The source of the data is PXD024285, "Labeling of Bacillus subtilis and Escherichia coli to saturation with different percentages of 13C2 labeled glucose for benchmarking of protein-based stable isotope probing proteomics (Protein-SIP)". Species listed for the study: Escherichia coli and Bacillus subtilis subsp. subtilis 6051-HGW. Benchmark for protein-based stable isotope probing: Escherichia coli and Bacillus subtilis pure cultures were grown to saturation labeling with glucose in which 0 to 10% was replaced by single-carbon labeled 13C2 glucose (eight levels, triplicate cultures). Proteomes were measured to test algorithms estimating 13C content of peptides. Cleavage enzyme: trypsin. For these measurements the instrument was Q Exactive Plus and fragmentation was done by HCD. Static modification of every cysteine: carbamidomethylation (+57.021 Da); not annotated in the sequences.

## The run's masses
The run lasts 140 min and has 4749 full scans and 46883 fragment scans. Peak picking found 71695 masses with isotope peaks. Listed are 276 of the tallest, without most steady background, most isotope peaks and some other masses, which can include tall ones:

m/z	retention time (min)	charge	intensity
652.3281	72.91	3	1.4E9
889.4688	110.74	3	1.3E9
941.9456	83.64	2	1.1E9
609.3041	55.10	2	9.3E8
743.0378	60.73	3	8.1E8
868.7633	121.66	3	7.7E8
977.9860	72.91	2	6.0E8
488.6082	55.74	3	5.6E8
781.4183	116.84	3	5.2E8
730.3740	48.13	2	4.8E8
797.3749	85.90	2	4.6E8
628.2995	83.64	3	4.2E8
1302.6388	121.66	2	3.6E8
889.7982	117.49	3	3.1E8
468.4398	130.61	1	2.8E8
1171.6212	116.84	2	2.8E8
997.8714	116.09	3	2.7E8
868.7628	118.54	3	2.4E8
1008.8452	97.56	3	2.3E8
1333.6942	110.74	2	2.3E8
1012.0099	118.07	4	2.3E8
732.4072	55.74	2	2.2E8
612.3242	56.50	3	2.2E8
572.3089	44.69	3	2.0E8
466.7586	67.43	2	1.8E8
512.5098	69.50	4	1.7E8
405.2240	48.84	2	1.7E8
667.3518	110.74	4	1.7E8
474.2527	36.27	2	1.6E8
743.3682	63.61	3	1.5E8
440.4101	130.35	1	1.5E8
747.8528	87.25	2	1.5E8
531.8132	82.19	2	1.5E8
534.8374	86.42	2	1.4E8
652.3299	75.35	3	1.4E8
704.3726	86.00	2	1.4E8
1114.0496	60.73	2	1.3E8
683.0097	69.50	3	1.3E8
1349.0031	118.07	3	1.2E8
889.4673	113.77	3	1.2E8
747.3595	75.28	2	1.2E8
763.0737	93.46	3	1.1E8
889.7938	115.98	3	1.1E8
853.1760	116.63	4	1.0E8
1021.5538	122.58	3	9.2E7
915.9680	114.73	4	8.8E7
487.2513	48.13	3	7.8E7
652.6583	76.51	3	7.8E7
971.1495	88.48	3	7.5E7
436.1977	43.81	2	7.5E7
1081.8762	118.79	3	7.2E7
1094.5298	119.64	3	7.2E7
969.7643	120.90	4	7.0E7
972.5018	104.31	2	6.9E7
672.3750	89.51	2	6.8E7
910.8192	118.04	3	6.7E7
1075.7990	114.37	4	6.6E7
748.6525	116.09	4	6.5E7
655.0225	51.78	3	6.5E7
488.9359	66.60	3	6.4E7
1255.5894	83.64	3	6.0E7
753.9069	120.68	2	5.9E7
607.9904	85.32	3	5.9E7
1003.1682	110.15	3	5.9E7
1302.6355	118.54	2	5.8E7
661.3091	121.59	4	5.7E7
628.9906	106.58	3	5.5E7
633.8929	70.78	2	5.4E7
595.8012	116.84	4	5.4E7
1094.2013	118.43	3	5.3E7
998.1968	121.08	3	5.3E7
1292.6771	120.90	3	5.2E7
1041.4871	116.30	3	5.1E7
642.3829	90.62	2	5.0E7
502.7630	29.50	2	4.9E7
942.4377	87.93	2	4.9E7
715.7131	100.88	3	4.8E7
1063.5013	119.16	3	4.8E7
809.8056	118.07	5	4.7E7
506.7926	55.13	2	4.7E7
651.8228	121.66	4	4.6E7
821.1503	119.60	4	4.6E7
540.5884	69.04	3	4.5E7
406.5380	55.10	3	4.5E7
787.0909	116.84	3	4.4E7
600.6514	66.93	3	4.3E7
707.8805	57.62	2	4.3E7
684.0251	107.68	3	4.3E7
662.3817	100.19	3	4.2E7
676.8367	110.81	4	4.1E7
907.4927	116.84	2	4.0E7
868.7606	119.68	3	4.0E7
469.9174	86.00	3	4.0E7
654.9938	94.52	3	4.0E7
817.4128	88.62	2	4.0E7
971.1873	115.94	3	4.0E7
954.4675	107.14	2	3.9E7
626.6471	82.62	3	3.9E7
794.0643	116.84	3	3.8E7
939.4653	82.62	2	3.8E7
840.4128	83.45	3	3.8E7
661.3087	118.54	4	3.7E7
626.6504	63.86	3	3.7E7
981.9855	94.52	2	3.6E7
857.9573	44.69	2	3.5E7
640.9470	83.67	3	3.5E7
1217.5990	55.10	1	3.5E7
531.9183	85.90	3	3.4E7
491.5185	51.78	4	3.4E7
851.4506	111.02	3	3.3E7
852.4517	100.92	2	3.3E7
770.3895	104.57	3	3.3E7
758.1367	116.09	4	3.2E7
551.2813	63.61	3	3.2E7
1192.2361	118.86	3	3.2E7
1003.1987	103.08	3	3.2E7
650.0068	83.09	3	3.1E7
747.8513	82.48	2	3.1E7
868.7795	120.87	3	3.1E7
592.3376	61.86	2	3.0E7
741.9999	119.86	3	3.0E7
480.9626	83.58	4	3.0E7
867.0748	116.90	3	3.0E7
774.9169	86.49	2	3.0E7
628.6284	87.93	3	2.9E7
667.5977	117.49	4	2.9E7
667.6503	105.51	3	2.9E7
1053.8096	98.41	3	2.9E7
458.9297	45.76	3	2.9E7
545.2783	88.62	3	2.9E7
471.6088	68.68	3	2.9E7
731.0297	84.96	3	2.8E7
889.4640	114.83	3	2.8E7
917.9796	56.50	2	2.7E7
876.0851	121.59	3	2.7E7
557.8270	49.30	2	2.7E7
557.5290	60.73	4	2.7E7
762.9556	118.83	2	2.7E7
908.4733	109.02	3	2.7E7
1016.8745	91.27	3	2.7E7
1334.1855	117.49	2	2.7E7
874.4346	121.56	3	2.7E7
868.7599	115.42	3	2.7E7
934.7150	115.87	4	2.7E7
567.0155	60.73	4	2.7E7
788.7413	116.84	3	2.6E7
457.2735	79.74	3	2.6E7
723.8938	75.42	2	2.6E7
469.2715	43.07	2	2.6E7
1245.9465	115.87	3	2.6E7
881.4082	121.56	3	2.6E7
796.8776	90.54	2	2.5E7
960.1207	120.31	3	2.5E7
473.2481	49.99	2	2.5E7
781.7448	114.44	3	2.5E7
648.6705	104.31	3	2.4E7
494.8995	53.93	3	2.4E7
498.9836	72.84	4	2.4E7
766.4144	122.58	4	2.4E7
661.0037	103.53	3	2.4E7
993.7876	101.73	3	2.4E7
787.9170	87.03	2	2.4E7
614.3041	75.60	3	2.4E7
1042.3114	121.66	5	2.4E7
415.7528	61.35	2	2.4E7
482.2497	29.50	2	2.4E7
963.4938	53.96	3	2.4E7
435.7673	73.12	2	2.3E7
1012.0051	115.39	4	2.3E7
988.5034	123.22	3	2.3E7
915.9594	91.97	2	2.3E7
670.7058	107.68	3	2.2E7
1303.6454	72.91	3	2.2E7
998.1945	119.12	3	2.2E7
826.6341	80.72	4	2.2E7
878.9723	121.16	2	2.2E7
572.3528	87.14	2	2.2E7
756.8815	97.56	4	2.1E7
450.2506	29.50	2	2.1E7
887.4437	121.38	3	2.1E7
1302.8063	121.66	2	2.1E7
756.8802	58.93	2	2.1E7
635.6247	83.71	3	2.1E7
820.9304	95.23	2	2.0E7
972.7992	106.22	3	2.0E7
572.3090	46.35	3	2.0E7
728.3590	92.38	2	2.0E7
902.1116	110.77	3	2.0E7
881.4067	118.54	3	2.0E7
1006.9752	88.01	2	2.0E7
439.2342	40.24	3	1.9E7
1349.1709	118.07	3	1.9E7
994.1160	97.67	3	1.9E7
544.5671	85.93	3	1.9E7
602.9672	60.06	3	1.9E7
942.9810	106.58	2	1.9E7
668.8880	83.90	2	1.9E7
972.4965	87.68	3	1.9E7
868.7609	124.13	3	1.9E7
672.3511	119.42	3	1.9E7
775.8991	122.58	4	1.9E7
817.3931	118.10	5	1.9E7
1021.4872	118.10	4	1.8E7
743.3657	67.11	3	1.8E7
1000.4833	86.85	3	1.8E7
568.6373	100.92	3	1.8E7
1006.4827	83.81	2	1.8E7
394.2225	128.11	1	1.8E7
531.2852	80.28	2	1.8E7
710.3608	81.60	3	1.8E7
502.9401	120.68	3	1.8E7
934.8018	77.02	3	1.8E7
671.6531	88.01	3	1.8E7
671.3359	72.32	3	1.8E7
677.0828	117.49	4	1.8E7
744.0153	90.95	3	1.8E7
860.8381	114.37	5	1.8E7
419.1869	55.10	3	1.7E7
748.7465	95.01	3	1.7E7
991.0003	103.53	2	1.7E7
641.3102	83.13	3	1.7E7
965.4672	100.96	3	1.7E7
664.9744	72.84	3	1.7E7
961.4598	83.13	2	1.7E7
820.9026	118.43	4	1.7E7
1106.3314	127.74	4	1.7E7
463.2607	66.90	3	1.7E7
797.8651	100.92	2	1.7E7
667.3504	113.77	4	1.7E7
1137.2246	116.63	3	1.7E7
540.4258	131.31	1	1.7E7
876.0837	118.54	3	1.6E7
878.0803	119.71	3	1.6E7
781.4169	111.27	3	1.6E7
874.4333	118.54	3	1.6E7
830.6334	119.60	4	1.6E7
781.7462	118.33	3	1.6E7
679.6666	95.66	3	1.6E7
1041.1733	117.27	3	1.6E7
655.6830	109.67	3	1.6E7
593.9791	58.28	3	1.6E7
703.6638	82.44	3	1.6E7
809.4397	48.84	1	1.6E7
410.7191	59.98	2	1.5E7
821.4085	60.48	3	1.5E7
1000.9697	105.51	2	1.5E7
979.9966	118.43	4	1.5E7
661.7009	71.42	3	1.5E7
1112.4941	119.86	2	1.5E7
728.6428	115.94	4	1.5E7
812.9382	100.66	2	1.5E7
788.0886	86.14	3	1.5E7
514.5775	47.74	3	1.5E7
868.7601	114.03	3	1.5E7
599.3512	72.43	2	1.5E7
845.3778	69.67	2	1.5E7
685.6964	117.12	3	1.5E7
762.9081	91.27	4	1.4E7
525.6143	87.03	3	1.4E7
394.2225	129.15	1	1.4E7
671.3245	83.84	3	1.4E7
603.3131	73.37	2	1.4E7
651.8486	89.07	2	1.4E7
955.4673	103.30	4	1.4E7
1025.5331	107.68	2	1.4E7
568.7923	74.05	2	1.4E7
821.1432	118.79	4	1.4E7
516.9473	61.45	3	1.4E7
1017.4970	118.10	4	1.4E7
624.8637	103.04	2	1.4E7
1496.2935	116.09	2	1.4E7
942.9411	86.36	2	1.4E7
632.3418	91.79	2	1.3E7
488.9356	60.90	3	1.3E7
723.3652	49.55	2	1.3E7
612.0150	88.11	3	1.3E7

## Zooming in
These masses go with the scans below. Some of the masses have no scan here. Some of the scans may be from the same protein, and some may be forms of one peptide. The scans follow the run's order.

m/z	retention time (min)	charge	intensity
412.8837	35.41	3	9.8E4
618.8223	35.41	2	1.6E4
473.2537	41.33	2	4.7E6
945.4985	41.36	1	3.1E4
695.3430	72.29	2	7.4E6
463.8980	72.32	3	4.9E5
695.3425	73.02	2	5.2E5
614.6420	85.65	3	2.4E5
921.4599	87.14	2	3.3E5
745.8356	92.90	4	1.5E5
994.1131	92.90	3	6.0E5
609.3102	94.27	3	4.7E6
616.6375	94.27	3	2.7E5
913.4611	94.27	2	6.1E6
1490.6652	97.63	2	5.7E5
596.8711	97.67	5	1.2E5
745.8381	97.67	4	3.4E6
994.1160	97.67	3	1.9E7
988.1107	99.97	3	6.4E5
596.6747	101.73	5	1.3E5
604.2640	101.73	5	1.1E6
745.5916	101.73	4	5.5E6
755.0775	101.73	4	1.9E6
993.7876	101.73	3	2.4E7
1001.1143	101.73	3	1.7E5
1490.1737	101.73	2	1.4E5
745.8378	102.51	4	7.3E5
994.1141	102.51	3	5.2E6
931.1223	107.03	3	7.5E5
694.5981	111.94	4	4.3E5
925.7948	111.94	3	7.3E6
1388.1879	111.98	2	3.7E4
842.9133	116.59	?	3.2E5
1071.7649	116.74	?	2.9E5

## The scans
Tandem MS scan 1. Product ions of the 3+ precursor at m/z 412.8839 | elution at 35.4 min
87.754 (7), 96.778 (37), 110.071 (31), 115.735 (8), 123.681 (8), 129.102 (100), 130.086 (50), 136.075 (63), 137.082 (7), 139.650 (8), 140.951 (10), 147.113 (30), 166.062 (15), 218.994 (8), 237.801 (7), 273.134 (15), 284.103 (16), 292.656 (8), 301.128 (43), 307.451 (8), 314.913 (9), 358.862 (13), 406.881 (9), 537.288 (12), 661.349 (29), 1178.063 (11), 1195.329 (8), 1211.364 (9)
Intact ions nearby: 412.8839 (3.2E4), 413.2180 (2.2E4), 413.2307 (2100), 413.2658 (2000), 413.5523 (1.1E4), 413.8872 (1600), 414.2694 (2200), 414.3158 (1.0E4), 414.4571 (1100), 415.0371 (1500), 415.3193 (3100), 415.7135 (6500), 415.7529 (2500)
Annotation:
110.071: immonium H
129.102: y1-H2O
130.086: y1-NH3
136.075: immonium Y
147.113: y1
273.134: a2
301.128: b2
406.881: precursor-H2O 3+
537.288: y9 2+
661.349: y6
Candidates, best first:
1) YHFKTEQGVK: 0.90
From: Vegetative catalase (katA, P26901)

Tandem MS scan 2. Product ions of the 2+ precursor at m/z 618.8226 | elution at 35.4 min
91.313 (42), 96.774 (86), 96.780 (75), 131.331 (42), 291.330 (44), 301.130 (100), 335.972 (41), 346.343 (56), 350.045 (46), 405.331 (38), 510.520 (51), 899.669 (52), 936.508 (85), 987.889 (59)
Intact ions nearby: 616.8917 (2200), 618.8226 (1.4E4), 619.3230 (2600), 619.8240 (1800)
Annotation:
301.130: b2
936.508: y8
Candidates, best first:
1) YHFKTEQGVK: 0.60
From: Vegetative catalase (katA, P26901), if the peptide is right

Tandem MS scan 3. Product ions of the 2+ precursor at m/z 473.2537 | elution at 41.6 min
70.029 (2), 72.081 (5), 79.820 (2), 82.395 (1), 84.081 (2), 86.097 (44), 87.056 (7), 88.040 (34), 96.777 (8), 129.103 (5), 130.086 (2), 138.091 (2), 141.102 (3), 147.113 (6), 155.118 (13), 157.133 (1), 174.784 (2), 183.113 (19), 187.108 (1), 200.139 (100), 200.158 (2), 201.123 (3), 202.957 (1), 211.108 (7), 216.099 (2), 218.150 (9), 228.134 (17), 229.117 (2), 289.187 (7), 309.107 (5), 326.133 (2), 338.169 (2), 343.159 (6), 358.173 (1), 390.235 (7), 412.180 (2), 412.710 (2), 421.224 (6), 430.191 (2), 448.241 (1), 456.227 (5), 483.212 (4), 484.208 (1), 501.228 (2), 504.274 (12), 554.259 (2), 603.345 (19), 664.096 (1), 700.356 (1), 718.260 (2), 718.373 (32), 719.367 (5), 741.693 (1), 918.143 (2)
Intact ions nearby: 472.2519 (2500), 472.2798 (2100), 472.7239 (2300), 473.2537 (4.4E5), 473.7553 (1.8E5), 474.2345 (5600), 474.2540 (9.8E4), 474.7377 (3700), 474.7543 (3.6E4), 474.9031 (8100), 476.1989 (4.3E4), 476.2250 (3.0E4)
Annotation:
72.081: immonium V
84.081: immonium K-NH3
86.097: immonium L/I
87.056: a1
88.040: immonium D
129.103: y1-H2O
130.086: y1-NH3
147.113: y1
187.108: y4-NH3 2+
200.139: a2
201.123: y2-NH3
211.108: b2-NH3
216.099: int(NT)
218.150: y2
228.134: b2
229.117: int(LD)
289.187: y3
326.133: b3-NH3
343.159: b3
358.173: int(NTAA)
390.235: y4
430.191: int(DVNT)
504.274: y5
603.345: y6
700.356: y7-H2O
718.373: y7
Candidates, best first:
1) NLDVNTAAK: 0.99
From: Vegetative catalase (katA, P26901)

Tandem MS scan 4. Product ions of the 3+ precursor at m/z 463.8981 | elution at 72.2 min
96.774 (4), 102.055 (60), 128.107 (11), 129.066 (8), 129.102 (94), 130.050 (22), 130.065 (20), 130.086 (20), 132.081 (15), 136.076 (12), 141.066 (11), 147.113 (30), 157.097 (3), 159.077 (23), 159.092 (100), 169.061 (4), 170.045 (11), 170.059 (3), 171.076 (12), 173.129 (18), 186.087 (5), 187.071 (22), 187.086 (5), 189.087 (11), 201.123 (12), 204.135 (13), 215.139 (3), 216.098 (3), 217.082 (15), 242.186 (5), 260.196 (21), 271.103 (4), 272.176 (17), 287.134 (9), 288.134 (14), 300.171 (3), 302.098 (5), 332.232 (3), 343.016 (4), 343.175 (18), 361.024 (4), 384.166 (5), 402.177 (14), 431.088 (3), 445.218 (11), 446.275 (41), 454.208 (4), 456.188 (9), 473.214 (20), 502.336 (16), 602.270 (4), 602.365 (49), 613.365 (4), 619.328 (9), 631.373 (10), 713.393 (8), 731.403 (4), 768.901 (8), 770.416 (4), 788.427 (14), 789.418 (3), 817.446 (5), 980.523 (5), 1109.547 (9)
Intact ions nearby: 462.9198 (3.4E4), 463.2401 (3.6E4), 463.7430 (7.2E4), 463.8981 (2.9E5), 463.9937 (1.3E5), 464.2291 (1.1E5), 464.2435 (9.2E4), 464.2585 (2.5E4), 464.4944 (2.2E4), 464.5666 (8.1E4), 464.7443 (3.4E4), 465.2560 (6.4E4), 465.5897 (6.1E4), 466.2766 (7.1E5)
Annotation:
102.055: immonium E
129.102: y1-H2O
130.086: y1-NH3
147.113: y1
159.092: immonium W
242.186: y2-H2O
260.196: y2
287.134: int(TNA)
288.134: b2
343.175: int(GVW)
384.166: b3-H2O
402.177: b3
445.218: a4
446.275: y3
456.188: b4-NH3
473.214: b4
602.365: y5
713.393: y6-H2O
731.403: y6
770.416: y7-H2O
788.427: y7
Candidates, best first:
1) WTNAEGEGVWIK: 0.99
From: Vegetative catalase (katA, P26901)
Probable second peptide in the scan: VTDADIKEYWEGLKGK (4+, m/z 463.74): b2 201.123, y2 204.135, y3 332.232, y5 502.336, y6 631.373, y8 980.523

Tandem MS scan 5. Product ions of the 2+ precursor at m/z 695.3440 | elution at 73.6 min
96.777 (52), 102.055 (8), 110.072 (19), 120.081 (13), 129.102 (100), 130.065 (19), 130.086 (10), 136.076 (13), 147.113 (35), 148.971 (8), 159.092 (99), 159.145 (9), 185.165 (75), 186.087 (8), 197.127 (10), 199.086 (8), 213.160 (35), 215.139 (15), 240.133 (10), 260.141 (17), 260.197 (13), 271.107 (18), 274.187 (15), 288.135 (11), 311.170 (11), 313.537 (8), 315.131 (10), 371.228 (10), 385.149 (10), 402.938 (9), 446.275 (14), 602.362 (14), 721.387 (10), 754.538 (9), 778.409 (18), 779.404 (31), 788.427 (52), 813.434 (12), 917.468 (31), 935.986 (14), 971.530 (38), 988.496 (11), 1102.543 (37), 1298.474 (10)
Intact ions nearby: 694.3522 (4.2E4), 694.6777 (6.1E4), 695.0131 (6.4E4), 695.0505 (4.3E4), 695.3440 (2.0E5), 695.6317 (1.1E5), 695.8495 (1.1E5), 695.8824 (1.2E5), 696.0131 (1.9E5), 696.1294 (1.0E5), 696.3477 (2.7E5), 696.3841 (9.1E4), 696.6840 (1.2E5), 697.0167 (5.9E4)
The same neutral mass as scan 4, in a different charge state. Shared peaks include scan 4's b2, y1, y2, y3, y5 and y7.
Annotation:
102.055: immonium E
129.102: y1-H2O
130.086: y1-NH3
147.113: y1
159.092: immonium W
260.141: a2
260.197: y2
288.135: b2
315.131: int(NAE)
385.149: b3-NH3
446.275: y3
602.362: y5
788.427: y7
917.468: y8
988.496: y9
1102.543: y10
Candidates, best first:
1) WTNAEGEGVWIK: 0.99
From: Vegetative catalase (katA, P26901)

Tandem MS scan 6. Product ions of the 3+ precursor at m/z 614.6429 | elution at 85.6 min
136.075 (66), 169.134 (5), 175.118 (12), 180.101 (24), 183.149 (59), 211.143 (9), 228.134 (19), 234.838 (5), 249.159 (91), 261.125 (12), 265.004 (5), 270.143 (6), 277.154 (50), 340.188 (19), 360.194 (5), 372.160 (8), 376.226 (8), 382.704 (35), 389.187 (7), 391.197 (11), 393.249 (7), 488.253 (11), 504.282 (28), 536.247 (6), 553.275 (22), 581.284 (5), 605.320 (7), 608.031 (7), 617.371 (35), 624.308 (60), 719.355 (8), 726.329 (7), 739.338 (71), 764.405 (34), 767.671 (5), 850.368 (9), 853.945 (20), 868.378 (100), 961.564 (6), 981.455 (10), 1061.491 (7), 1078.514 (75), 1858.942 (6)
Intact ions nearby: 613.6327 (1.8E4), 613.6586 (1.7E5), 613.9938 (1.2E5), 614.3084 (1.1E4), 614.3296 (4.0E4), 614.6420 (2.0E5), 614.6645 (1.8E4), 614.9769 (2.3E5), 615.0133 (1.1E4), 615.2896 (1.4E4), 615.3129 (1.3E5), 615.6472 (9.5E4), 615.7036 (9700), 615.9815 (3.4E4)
Annotation:
136.075: immonium Y
175.118: y1
183.149: int(PL-CO)
211.143: int(PL)
228.134: int(VQ)
249.159: a2
261.125: int(IM(+15.99))
277.154: b2
340.188: int(PLE)
376.226: b3
389.187: int(QIM(+15.99))
391.197: int(YVQ)
488.253: int(VQIM(+15.99))
504.282: b4
536.247: y4-NH3
553.275: y4
617.371: b5
624.308: y5
739.338: y6
764.405: b6
850.368: y7-H2O
868.378: y7
981.455: y8
1061.491: y9-NH3
1078.514: y9
Candidates, best first:
1) LYVQIM(+15.99)PLEDANTYR: 0.99
From: Vegetative catalase (katA, P26901)

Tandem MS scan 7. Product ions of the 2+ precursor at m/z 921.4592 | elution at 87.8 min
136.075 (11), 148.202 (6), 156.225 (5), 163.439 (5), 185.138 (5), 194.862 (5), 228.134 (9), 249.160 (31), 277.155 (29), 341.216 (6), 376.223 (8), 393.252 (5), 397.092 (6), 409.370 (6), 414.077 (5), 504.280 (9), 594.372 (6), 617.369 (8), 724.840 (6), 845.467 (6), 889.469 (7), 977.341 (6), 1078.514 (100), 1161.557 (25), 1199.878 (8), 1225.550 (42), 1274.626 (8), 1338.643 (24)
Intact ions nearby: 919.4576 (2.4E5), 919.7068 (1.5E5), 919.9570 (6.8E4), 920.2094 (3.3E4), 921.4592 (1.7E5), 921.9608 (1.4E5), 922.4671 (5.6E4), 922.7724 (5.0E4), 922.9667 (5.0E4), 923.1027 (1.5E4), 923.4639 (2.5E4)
The same neutral mass as scan 6, in a different charge state, but 2 min later. Recurring here: scan 6's b2, b3, b4, b5 and y9.
Annotation:
136.075: immonium Y
228.134: int(VQ)
249.160: a2
277.155: b2
341.216: int(VQI)
376.223: b3
504.280: b4
617.369: b5
724.840: y12-H2O 2+
1078.514: y9
1161.557: y10-CH4SO
1225.550: y10
1338.643: y11
Candidates, best first:
1) LYVQIM(+15.99)PLEDANTYR: 0.90
From: Vegetative catalase (katA, P26901)

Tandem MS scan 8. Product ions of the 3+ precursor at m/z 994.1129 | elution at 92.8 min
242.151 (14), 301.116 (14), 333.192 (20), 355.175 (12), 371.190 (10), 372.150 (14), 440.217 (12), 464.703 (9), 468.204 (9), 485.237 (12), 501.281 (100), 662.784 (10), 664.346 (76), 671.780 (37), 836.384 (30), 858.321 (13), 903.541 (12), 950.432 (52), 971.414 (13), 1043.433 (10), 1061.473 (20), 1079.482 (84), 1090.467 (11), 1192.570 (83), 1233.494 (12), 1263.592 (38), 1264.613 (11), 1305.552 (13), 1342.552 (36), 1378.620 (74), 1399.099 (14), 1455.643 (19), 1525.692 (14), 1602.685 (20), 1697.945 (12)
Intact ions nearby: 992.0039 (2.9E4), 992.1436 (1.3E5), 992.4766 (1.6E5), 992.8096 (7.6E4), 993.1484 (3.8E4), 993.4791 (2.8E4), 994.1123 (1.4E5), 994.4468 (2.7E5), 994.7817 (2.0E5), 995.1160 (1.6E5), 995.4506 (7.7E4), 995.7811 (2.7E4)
Annotation:
242.151: b3
301.116: int(GEN)
333.192: y2
355.175: int(PAW)
371.190: b4
372.150: int(AGEN)
468.204: b5-NH3
485.237: b5
501.281: y4
662.784: b12-H2O 2+
664.346: y5
671.780: b12 2+
836.384: y7
950.432: y8
1061.473: y9-H2O
1079.482: y9
1192.570: y10
1263.592: y11
1305.552: y22 2+
1342.552: b12
1378.620: y12
1455.643: b13
1525.692: y13
1602.685: b14
Candidates, best first:
1) IAGENPDYHTEDLFN(+0.98)AIENGDYPAWK: 0.99
From: Vegetative catalase (katA, P26901)

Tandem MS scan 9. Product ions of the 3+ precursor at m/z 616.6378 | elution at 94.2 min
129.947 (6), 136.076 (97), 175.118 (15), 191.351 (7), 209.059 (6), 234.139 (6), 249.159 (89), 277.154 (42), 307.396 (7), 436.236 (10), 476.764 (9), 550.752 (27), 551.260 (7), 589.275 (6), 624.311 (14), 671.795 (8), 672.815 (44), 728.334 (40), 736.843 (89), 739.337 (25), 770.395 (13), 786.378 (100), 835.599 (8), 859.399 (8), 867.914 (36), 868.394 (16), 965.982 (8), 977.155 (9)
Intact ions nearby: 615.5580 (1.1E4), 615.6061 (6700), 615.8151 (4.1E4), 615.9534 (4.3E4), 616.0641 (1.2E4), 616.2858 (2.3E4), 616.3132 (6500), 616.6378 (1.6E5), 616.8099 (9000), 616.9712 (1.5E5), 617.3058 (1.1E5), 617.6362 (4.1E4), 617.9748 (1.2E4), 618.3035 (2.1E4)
Against scan 6, the neutral mass is about 5.98 Da heavier. Recurring here: that scan's b2, y1, y5 and y6.
Annotation:
136.076: immonium Y
175.118: y1
249.159: a2
277.154: b2
550.752: y9 2+
624.311: y5
672.815: y11 2+
728.334: y12-NH3 2+
736.843: y12 2+
739.337: y6
786.378: y13 2+
859.399: y14-NH3 2+
867.914: y14 2+
Candidates, best first:
1) LYVQIMPLEDANTYR + a sodium ion in place of a proton (+21.982 Da) (site open): 0.90
From: Vegetative catalase (katA, P26901)

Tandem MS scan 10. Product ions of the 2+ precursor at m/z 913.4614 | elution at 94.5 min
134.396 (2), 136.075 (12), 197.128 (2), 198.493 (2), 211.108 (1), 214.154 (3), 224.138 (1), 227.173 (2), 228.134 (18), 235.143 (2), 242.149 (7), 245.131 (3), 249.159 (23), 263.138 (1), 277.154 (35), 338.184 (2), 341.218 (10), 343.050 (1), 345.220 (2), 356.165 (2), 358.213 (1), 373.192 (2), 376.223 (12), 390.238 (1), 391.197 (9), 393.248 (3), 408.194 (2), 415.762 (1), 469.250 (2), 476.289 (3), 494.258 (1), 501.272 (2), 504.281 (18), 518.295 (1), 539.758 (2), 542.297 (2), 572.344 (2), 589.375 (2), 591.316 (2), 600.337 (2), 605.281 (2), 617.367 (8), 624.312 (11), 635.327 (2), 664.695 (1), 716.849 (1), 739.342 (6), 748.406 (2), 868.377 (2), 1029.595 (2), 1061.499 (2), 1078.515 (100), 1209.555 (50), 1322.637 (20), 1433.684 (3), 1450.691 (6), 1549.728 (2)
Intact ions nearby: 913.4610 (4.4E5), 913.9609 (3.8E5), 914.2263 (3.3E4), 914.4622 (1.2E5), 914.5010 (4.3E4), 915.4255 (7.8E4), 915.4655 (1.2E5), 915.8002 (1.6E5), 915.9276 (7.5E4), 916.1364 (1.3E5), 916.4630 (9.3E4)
Compared with scan 7, this peptide measures about 16.00 Da lighter. The peaks in common include that scan's b2, b3, b4, b5 and y9. Shifted by that mass: that scan's y10 to 1209.555, y11 to 1322.637.
Annotation:
136.075: immonium Y
214.154: int(QI-CO)
228.134: int(VQ)
235.143: int(YV-CO)
242.149: int(QI)
245.131: int(IM)
249.159: a2
263.138: int(YV)
277.154: b2
338.184: y2
341.218: int(VQI)
358.213: b3-H2O
373.192: int(QIM)
376.223: b3
391.197: int(YVQ)
476.289: a4
504.281: b4
539.758: y9 2+
600.337: b5-NH3
605.281: y10 2+
617.367: b5
624.312: y5
716.849: y12-H2O 2+
739.342: y6
748.406: b6
868.377: y7
1078.515: y9
1209.555: y10
1322.637: y11
1433.684: y12-NH3
1450.691: y12
Candidates, best first:
1) LYVQIMPLEDANTYR: 0.99
From: Vegetative catalase (katA, P26901)

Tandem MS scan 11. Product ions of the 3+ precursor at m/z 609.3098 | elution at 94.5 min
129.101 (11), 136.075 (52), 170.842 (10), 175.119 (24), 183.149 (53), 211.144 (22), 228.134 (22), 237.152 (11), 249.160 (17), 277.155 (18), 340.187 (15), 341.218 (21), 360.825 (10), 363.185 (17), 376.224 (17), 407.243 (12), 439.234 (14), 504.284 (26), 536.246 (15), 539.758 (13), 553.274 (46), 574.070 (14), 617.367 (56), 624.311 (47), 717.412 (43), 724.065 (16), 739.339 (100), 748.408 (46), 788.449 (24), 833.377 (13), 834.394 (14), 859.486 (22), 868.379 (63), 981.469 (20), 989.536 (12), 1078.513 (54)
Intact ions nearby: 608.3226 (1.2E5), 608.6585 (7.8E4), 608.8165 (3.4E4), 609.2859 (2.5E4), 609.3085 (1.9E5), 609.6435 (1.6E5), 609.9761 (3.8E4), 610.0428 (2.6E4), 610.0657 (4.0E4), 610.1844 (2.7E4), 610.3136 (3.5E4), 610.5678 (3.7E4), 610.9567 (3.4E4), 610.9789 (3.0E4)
Same neutral mass as scan 10, in a different charge state and at about the same time. The peaks in common include that scan's b4, b5, b6, y5, y6, y7, y9 and y9 2+.
Annotation:
136.075: immonium Y
175.119: y1
183.149: int(PL-CO)
211.144: int(PL)
228.134: int(VQ)
249.160: a2
277.155: b2
340.187: int(PLE)
341.218: int(VQI)
376.224: b3
439.234: y3
504.284: b4
536.246: y4-NH3
539.758: y9 2+
553.274: y4
617.367: b5
624.311: y5
739.339: y6
748.408: b6
868.379: y7
981.469: y8
1078.513: y9
Candidates, best first:
1) LYVQIMPLEDANTYR: 0.99
From: Vegetative catalase (katA, P26901)

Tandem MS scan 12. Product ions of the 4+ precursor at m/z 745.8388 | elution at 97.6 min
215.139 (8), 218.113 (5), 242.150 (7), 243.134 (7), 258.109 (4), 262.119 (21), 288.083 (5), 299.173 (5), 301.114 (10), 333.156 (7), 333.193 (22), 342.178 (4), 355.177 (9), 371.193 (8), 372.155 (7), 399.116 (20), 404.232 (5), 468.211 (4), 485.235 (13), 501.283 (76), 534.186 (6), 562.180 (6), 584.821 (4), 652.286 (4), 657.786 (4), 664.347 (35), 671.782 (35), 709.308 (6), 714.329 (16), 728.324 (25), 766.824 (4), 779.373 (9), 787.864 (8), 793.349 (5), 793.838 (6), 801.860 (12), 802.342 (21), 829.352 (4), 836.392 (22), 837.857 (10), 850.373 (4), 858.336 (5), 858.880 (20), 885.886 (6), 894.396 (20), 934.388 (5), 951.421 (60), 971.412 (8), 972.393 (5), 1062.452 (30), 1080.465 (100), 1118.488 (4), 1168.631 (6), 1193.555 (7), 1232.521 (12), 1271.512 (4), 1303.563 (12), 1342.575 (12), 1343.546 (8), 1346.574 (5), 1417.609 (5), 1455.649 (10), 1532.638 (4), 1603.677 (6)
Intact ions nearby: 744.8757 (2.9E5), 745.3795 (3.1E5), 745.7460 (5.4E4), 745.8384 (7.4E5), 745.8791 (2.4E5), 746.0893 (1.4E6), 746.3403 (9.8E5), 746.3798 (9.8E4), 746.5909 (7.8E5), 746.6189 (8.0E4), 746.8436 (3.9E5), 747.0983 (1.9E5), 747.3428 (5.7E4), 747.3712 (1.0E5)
Same neutral mass as scan 8, in a different charge state, but 5 min later. A modification may sit on another residue here, which would move the fragments between the two sites. The peaks in common include that scan's b4, b5, b12 2+, b13, y2, y4, y5 and y7.
Annotation:
215.139: int(IE-CO)
242.150: b3
243.134: int(IE)
258.109: int(AGE)
262.119: int(FN)
288.083: int(N(+0.98)GD)
299.173: int(NAI)
301.114: int(GEN)
333.156: int(FNA)
333.193: y2
355.177: int(PAW)
371.193: b4
404.232: y3
468.211: b5-NH3
485.235: b5
501.283: y4
664.347: y5
671.782: b12 2+
728.324: b13 2+
779.373: y6
793.349: b14-NH3 2+
801.860: b14 2+
836.392: y7
850.373: b15-NH3 2+
858.880: b15 2+
885.886: b16-NH3 2+
894.396: b16 2+
934.388: y8-NH3
951.421: y8
1062.452: y9-H2O
1080.465: y9
1193.555: y10
1417.609: b25 2+
1455.649: b13
Candidates, best first:
1) IAGENPDYHTEDLFNAIEN(+0.98)GDYPAWK: 0.99
From: Vegetative catalase (katA, P26901)

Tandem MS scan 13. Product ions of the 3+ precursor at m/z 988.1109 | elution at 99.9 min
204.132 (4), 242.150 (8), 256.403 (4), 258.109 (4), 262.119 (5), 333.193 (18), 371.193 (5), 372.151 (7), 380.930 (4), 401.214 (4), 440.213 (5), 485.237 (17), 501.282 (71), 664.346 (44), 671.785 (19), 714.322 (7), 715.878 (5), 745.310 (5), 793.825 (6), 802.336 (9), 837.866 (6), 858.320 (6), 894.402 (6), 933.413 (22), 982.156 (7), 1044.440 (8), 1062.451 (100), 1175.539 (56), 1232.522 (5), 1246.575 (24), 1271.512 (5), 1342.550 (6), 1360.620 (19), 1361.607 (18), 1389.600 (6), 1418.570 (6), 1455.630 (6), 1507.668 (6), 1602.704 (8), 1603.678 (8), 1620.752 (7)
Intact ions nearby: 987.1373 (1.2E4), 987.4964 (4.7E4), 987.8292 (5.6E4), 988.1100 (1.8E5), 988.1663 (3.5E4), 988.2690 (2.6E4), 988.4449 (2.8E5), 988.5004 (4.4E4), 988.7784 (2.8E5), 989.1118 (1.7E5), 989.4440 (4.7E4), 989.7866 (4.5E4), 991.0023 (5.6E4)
Against scan 8, this peptide measures about 18.01 Da lighter. Recurring here: that scan's b5, b12, b12 2+, b13, b14, y2, y4 and y5. Shifted by that mass: that scan's y12 to 1360.620, y13 to 1507.668.
Annotation:
242.150: b3
258.109: int(AGE)
262.119: int(FN)
333.193: y2
371.193: b4
372.151: int(AGEN)
485.237: b5
501.282: y4
664.346: y5
671.785: b12 2+
894.402: b16 2+
933.413: y8
1044.440: y9-H2O
1062.451: y9
1175.539: y10
1246.575: y11
1342.550: b12
1360.620: y12
1389.600: y24 2+
1455.630: b13
1507.668: y13
1602.704: b14
1620.752: y14
Candidates, best first:
1) IAGENPDYHTEDLFNAIEN(-17.03)GDYPAWK: 0.70
From: Vegetative catalase (katA, P26901), if the peptide is right

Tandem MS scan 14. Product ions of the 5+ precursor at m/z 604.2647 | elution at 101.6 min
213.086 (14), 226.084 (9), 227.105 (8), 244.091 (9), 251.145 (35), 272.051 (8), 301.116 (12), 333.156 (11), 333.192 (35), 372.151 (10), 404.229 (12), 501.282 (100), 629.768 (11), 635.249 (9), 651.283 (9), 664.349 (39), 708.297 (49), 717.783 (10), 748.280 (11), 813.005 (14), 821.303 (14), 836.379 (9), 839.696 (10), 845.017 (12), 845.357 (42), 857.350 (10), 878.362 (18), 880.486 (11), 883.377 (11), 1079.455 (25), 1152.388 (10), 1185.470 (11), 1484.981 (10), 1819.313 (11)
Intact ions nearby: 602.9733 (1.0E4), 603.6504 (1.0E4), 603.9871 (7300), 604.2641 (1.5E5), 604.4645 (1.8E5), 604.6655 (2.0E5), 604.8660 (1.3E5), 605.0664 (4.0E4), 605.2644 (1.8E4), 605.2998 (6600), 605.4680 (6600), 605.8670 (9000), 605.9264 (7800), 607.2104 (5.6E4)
Annotation:
213.086: int(PD)
226.084: int(EN-H2O)
244.091: int(EN)
251.145: y4 2+
301.116: int(GEN)
333.156: int(FNA)
333.192: y2
372.151: int(AGEN)
404.229: y3
501.282: y4
651.283: y11 2+
664.349: y5
708.297: y12 2+
836.379: y7
845.017: y21 3+
1079.455: y18 2+
Candidates, best first:
1) IAGENPDYHTEDLFNAIENGDYPAWK + a calcium ion in place of two protons (+37.947 Da) (site open): 0.40
From: Vegetative catalase (katA, P26901), if the peptide is right

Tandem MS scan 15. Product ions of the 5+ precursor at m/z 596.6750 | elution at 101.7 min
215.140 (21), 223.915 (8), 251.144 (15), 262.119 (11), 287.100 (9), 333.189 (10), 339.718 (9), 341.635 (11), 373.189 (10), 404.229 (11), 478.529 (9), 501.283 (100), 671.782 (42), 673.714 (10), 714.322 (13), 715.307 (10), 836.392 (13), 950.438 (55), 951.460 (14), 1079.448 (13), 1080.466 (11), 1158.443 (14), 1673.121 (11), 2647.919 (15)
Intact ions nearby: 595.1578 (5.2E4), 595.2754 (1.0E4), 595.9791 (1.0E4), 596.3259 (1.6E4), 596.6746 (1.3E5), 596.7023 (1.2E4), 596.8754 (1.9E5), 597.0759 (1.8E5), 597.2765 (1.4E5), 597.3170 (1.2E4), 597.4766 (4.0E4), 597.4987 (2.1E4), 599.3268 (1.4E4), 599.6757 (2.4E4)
Against scan 8, the neutral mass is about 0.98 Da lighter. Recurring here: scan 8's b12 2+, y2, y4, y7 and y8.
Annotation:
251.144: y4 2+
262.119: int(FN)
287.100: int(NGD)
333.189: y2
404.229: y3
501.283: y4
671.782: b12 2+
836.392: y7
950.438: y8
1080.466: b10-H2O
Candidates, best first:
1) IAGENPDYHTEDLFNAIENGDYPAWK: 0.60
From: Vegetative catalase (katA, P26901), if the peptide is right

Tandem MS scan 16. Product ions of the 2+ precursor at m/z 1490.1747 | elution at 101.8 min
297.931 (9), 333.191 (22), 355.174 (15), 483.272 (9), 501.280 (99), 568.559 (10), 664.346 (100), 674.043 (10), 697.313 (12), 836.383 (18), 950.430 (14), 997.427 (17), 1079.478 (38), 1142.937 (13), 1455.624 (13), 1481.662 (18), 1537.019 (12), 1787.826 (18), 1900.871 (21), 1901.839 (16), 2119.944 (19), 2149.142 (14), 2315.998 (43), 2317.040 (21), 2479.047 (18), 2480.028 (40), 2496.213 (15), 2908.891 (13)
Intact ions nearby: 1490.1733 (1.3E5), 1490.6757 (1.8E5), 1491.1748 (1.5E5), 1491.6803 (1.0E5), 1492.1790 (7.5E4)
Against scan 8, this peptide measures about 0.98 Da lighter. Shared peaks include scan 8's b13, y2, y4, y5, y7, y8 and y9.
Annotation:
333.191: y2
355.174: int(PAW)
483.272: y4-H2O
501.280: y4
664.346: y5
697.313: b7
836.383: y7
950.430: y8
997.427: b9
1079.478: y9
1455.624: b13
1481.662: precursor-NH3 2+
1900.871: b17
2119.944: y18
2315.998: b21
2479.047: b22
Candidates, best first:
1) IAGENPDYHTEDLFNAIENGDYPAWK: 0.90
From: Vegetative catalase (katA, P26901)

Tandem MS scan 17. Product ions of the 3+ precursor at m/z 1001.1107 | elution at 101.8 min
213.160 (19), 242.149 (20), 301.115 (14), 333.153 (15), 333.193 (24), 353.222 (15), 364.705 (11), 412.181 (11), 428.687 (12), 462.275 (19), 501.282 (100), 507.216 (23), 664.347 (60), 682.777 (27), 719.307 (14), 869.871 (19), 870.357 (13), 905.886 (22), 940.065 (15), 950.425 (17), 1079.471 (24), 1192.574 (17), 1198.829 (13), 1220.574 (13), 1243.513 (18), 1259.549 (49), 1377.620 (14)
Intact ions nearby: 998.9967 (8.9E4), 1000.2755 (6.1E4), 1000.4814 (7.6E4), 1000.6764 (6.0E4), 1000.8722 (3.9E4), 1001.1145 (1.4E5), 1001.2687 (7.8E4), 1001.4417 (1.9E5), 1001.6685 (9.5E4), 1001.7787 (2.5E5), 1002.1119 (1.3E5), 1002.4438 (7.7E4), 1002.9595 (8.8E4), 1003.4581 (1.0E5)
Annotation:
242.149: b3
301.115: int(ENG)
333.193: y2
501.282: y4
507.216: b5
664.347: y5
682.777: b12 2+
719.307: b7
869.871: b15 2+
950.425: y8
1079.471: y9
1192.574: y10
1377.620: y12
Candidates, best first:
1) IAGENPDYHTEDLFNAIENGDYPAWK plus a sodium ion in place of a proton (+21.982 Da), site not determined: 0.40
From: Vegetative catalase (katA, P26901), if the peptide is right

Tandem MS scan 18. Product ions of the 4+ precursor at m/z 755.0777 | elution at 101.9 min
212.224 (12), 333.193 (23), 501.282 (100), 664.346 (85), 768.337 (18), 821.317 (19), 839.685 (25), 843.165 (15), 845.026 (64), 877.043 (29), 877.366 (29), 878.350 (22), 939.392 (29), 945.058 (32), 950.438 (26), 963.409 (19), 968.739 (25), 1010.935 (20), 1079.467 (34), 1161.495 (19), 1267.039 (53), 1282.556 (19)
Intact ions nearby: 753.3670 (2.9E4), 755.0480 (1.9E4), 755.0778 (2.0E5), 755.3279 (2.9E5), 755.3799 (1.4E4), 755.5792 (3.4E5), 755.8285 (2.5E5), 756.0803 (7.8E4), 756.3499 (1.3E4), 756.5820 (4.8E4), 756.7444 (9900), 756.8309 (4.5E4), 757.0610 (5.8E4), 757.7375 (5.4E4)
Annotation:
333.193: y2
501.282: y4
664.346: y5
845.026: y21 3+
945.058: y24 3+
950.438: y8
968.739: y25 3+
1010.935: y17 2+
1267.039: y21 2+
Candidates, best first:
1) IAGENPDYHTEDLFNAIENGDYPAWK, carrying a calcium ion in place of two protons (+37.947 Da) at an undetermined site: 0.40
From: Vegetative catalase (katA, P26901), if the peptide is right

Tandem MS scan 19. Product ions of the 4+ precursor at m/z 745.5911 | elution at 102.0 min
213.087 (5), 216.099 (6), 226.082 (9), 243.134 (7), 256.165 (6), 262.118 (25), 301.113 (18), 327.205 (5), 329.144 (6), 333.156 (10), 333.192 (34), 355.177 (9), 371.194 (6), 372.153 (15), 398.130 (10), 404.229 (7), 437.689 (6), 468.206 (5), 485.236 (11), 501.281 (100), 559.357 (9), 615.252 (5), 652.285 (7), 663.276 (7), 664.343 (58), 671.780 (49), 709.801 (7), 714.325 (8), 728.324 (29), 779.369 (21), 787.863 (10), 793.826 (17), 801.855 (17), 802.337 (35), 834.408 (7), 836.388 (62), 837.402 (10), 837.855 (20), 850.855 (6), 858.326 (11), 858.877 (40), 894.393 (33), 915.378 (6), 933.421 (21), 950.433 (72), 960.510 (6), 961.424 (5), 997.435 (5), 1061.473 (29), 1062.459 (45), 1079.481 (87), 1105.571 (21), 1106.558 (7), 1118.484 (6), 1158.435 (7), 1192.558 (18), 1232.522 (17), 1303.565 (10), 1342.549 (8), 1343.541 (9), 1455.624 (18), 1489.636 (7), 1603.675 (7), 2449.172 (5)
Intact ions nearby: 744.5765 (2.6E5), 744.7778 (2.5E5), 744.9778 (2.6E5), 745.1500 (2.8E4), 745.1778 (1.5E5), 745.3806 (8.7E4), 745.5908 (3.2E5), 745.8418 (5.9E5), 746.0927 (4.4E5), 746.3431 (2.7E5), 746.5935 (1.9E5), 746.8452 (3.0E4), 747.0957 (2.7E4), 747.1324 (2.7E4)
Same neutral mass as scan 16, at another charge and at about the same time. The peaks in common include that scan's b9, b13, y2, y4, y5, y7, y8 and y9.
Annotation:
213.087: int(PD)
243.134: int(IE)
262.118: int(FN)
301.113: int(GEN)
333.156: int(FNA)
333.192: y2
355.177: int(PAW)
371.194: b4
372.153: int(AGEN)
404.229: y3
468.206: b5-NH3
485.236: b5
501.281: y4
663.276: b12-NH3 2+
664.343: y5
671.780: b12 2+
728.324: b13 2+
779.369: y6
801.855: b14 2+
836.388: y7
858.877: b15 2+
894.393: b16 2+
933.421: y8-NH3
950.433: y8
997.435: b9
1061.473: y9-H2O
1062.459: y9-NH3
1079.481: y9
1192.558: y10
1342.549: b12
1455.624: b13
Candidates, best first:
1) IAGENPDYHTEDLFNAIENGDYPAWK: 0.99
From: Vegetative catalase (katA, P26901)

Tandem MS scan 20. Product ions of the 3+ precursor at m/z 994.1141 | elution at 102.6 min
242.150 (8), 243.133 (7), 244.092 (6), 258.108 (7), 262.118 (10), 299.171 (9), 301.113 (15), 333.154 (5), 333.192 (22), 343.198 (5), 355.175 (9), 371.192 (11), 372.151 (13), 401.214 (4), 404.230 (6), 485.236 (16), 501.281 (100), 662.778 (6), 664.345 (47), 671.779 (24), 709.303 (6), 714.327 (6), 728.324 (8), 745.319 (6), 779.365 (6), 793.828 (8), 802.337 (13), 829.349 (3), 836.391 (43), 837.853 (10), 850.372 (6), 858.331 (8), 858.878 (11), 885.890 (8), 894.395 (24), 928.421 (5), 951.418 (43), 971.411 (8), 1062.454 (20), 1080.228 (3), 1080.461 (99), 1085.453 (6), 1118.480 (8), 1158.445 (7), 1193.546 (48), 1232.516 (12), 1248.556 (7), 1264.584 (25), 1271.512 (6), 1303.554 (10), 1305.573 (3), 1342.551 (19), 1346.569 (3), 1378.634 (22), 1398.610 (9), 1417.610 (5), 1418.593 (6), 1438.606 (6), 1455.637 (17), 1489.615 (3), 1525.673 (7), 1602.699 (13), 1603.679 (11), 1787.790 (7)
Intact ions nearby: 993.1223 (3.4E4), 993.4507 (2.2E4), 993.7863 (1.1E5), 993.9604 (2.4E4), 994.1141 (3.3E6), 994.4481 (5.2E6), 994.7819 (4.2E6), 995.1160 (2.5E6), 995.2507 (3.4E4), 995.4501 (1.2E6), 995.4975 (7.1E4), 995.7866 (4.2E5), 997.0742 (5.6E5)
The same precursor as scan 8, but 10 min later. A modification may sit on another residue here, which would move the fragments between the two sites. The peaks in common include scan 8's b13, b14, y2, y4, y5, y7, y12 and y22 2+.
Annotation:
242.150: b3
243.133: int(IE)
244.092: int(EN)
258.108: int(AGE)
262.118: int(FN)
299.171: int(NAI)
301.113: int(GEN)
333.154: int(FNA)
333.192: y2
343.198: a4
355.175: int(PAW)
371.192: b4
372.151: int(AGEN)
404.230: y3
485.236: b5
501.281: y4
662.778: b12-H2O 2+
664.345: y5
671.779: b12 2+
728.324: b13 2+
779.365: y6
836.391: y7
850.372: b15-NH3 2+
858.878: b15 2+
885.890: b16-NH3 2+
894.395: b16 2+
951.418: y8
1062.454: y9-H2O
1080.461: y9
1193.546: y10
1248.556: y21 2+
1264.584: y11
1305.573: y22 2+
1342.551: b12
1378.634: y12
1398.610: y24 2+
1417.610: b25 2+
1438.606: b13-NH3
1455.637: b13
1602.699: b14
1787.790: b16
Candidates, best first:
1) IAGENPDYHTEDLFNAIEN(+0.98)GDYPAWK: 0.99
From: Vegetative catalase (katA, P26901)

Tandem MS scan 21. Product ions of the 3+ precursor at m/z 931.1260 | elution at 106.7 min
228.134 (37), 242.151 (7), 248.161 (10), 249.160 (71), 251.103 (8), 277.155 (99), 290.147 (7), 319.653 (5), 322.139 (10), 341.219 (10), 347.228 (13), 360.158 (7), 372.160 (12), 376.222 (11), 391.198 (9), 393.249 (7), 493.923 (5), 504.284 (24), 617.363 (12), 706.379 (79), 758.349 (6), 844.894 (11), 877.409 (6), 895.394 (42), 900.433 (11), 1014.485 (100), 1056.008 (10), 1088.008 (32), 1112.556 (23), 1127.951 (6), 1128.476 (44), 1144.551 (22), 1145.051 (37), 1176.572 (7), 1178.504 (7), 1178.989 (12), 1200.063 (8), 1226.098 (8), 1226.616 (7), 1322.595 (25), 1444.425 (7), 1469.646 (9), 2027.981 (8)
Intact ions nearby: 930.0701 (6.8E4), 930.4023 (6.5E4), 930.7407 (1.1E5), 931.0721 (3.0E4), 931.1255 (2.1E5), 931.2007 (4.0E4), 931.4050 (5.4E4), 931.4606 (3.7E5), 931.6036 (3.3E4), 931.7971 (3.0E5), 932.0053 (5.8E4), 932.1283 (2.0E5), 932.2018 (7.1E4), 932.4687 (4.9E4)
Compared with scan 6, this peptide measures about 949.45 Da heavier. The peaks in common include that scan's b2, b3, b4 and b5. Shifted by that mass: that scan's y9 to 2027.981 (y17 here).
Annotation:
228.134: int(VQ)
242.151: int(QI)
248.161: y2
249.160: a2
277.155: b2
341.219: int(VQI)
347.228: y3
360.158: int(FDP)
376.222: b3
391.198: int(YVQ)
504.284: b4
617.363: b5
706.379: y6
844.894: y14 2+
1014.485: y17 2+
1056.008: y18-CH4SO 2+
1088.008: y18 2+
1112.556: y19-CH4SO 2+
1144.551: y19 2+
1145.051: y19 2+ iso1
1200.063: y20-NH3 2+
2027.981: y17
Candidates, best first:
1) LYVQIM(+15.99)PLEDANTYRFDPFDVTK: 0.90
From: Vegetative catalase (katA, P26901)

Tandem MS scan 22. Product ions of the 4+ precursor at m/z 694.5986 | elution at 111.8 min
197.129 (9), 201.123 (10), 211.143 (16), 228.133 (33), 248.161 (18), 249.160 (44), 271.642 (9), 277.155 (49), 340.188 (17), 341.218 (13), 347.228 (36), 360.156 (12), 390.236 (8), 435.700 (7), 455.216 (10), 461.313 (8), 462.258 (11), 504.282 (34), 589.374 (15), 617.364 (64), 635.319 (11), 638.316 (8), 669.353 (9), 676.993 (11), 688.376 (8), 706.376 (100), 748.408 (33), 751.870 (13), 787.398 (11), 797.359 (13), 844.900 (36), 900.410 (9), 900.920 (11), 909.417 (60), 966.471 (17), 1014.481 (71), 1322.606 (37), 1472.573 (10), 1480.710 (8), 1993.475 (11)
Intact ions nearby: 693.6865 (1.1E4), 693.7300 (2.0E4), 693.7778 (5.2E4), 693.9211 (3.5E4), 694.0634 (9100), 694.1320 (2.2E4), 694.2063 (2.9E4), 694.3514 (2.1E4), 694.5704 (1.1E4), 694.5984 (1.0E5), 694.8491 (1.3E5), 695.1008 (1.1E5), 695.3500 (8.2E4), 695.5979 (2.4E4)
Relative to scan 21, the neutral mass is about 15.99 Da lighter. Recurring here: scan 21's b2, b4, b5, y2, y3, y6, y14 2+ and y17 2+.
Annotation:
201.123: int(VT)
211.143: int(PL)
228.133: int(VQ)
248.161: y2
249.160: a2
277.155: b2
340.188: int(PLE)
341.218: int(VQI)
347.228: y3
360.156: int(FDP)
455.216: int(PLED)
462.258: y4
504.282: b4
589.374: a5
617.364: b5
635.319: y10-H2O 2+
688.376: y6-H2O
706.376: y6
748.408: b6
751.870: y12 2+
844.900: y14 2+
900.410: y15-H2O 2+
900.920: y15-NH3 2+
909.417: y15 2+
1014.481: y17 2+
Candidates, best first:
1) LYVQIMPLEDANTYRFDPFDVTK: 0.99
From: Vegetative catalase (katA, P26901)

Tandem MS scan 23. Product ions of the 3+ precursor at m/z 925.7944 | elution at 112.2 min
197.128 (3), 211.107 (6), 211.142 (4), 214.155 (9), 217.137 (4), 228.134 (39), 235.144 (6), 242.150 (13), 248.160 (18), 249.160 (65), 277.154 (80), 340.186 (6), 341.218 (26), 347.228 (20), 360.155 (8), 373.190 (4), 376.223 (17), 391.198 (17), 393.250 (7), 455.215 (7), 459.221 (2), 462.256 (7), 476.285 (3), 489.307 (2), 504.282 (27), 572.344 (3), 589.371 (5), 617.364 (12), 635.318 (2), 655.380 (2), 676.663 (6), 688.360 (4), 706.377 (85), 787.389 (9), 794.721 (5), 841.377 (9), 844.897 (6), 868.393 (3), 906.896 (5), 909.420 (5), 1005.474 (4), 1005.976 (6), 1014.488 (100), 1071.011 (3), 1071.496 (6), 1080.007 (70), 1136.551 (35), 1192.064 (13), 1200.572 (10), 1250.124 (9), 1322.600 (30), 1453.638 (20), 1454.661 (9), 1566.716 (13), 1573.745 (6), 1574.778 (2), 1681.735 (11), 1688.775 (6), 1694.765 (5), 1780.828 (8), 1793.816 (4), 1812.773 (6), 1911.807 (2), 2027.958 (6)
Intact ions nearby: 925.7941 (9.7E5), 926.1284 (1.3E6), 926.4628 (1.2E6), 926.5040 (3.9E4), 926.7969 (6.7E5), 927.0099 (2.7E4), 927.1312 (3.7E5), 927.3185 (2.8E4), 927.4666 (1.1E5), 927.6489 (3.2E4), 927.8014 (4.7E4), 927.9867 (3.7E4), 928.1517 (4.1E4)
Same neutral mass as scan 22, in a different charge state and at about the same time. Recurring here: scan 22's b5, y2, y3, y4, y6, y14 2+, y15 2+ and y17 2+.
Annotation:
211.142: int(PL)
214.155: int(QI-CO)
228.134: int(VQ)
242.150: int(QI)
248.160: y2
249.160: a2
277.154: b2
340.186: int(PLE)
341.218: int(VQI)
347.228: y3
360.155: int(FDP)
373.190: int(QIM)
376.223: b3
391.198: int(YVQ)
455.215: int(PLED)
459.221: int(PFDV)
462.256: y4
476.285: a4
504.282: b4
589.371: a5
617.364: b5
635.318: y10-H2O 2+
688.360: y6-H2O
706.377: y6
787.389: y13 2+
844.897: y14 2+
909.420: y15 2+
1005.474: y17-H2O 2+
1005.976: y17-NH3 2+
1014.488: y17 2+
1071.011: y18-H2O 2+
1071.496: y18-NH3 2+
1080.007: y18 2+
1136.551: y19 2+
1192.064: y20-NH3 2+
1200.572: y20 2+
1250.124: y21 2+
1688.775: y14
2027.958: y17
Candidates, best first:
1) LYVQIMPLEDANTYRFDPFDVTK: 0.99
From: Vegetative catalase (katA, P26901)

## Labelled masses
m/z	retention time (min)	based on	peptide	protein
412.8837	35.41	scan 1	YHFKTEQGVK	katA
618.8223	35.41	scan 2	YHFKTEQGVK (uncertain)	katA, if the peptide is right
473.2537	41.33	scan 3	NLDVNTAAK	katA
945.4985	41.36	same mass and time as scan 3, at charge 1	NLDVNTAAK	katA
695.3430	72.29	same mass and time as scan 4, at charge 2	WTNAEGEGVWIK	katA
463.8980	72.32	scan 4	WTNAEGEGVWIK	katA
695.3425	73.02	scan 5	WTNAEGEGVWIK	katA
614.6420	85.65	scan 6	LYVQIM(+15.99)PLEDANTYR	katA
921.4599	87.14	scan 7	LYVQIM(+15.99)PLEDANTYR	katA
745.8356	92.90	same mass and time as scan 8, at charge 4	IAGENPDYHTEDLFN(+0.98)AIENGDYPAWK	katA
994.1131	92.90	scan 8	IAGENPDYHTEDLFN(+0.98)AIENGDYPAWK	katA
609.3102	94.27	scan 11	LYVQIMPLEDANTYR	katA
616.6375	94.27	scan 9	LYVQIMPLEDANTYR plus a sodium ion in place of a proton (+21.982 Da), site not determined	katA
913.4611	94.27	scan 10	LYVQIMPLEDANTYR	katA
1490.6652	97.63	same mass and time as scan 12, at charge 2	IAGENPDYHTEDLFNAIEN(+0.98)GDYPAWK	katA
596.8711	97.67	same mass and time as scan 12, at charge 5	IAGENPDYHTEDLFNAIEN(+0.98)GDYPAWK	katA
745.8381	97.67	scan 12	IAGENPDYHTEDLFNAIEN(+0.98)GDYPAWK	katA
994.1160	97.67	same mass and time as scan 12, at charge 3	IAGENPDYHTEDLFNAIEN(+0.98)GDYPAWK	katA
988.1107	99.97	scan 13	IAGENPDYHTEDLFNAIEN(-17.03)GDYPAWK (uncertain)	katA, if the peptide is right
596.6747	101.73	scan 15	IAGENPDYHTEDLFNAIENGDYPAWK (uncertain)	katA, if the peptide is right
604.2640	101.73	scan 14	IAGENPDYHTEDLFNAIENGDYPAWK, carrying a calcium ion in place of two protons (+37.947 Da) at an undetermined site (only a guess)	katA, if the peptide is right
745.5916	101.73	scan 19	IAGENPDYHTEDLFNAIENGDYPAWK	katA
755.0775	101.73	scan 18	IAGENPDYHTEDLFNAIENGDYPAWK + a calcium ion in place of two protons (+37.947 Da) (site open) (only a guess)	katA, if the peptide is right
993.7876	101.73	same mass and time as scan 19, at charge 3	IAGENPDYHTEDLFNAIENGDYPAWK	katA
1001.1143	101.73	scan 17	IAGENPDYHTEDLFNAIENGDYPAWK, carrying a sodium ion in place of a proton (+21.982 Da) at an undetermined site (only a guess)	katA, if the peptide is right
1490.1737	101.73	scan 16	IAGENPDYHTEDLFNAIENGDYPAWK	katA
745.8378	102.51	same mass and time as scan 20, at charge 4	IAGENPDYHTEDLFNAIEN(+0.98)GDYPAWK	katA
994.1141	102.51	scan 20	IAGENPDYHTEDLFNAIEN(+0.98)GDYPAWK	katA
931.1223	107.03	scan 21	LYVQIM(+15.99)PLEDANTYRFDPFDVTK	katA
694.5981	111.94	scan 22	LYVQIMPLEDANTYRFDPFDVTK	katA
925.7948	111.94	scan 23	LYVQIMPLEDANTYRFDPFDVTK	katA
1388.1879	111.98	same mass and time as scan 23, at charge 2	LYVQIMPLEDANTYRFDPFDVTK	katA
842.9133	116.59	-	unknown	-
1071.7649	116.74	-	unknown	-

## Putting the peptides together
- Scans 1, 3, 4, 5, 6, 7, 8, 9, 10, 11, 12, 16, 19, 20, 21, 22 and 23: 6 peptides of Vegetative catalase (katA, P26901). These scans cover residues 201-280 of its 483 residues. Scans 2, 13, 14, 15, 17 and 18 may belong here too.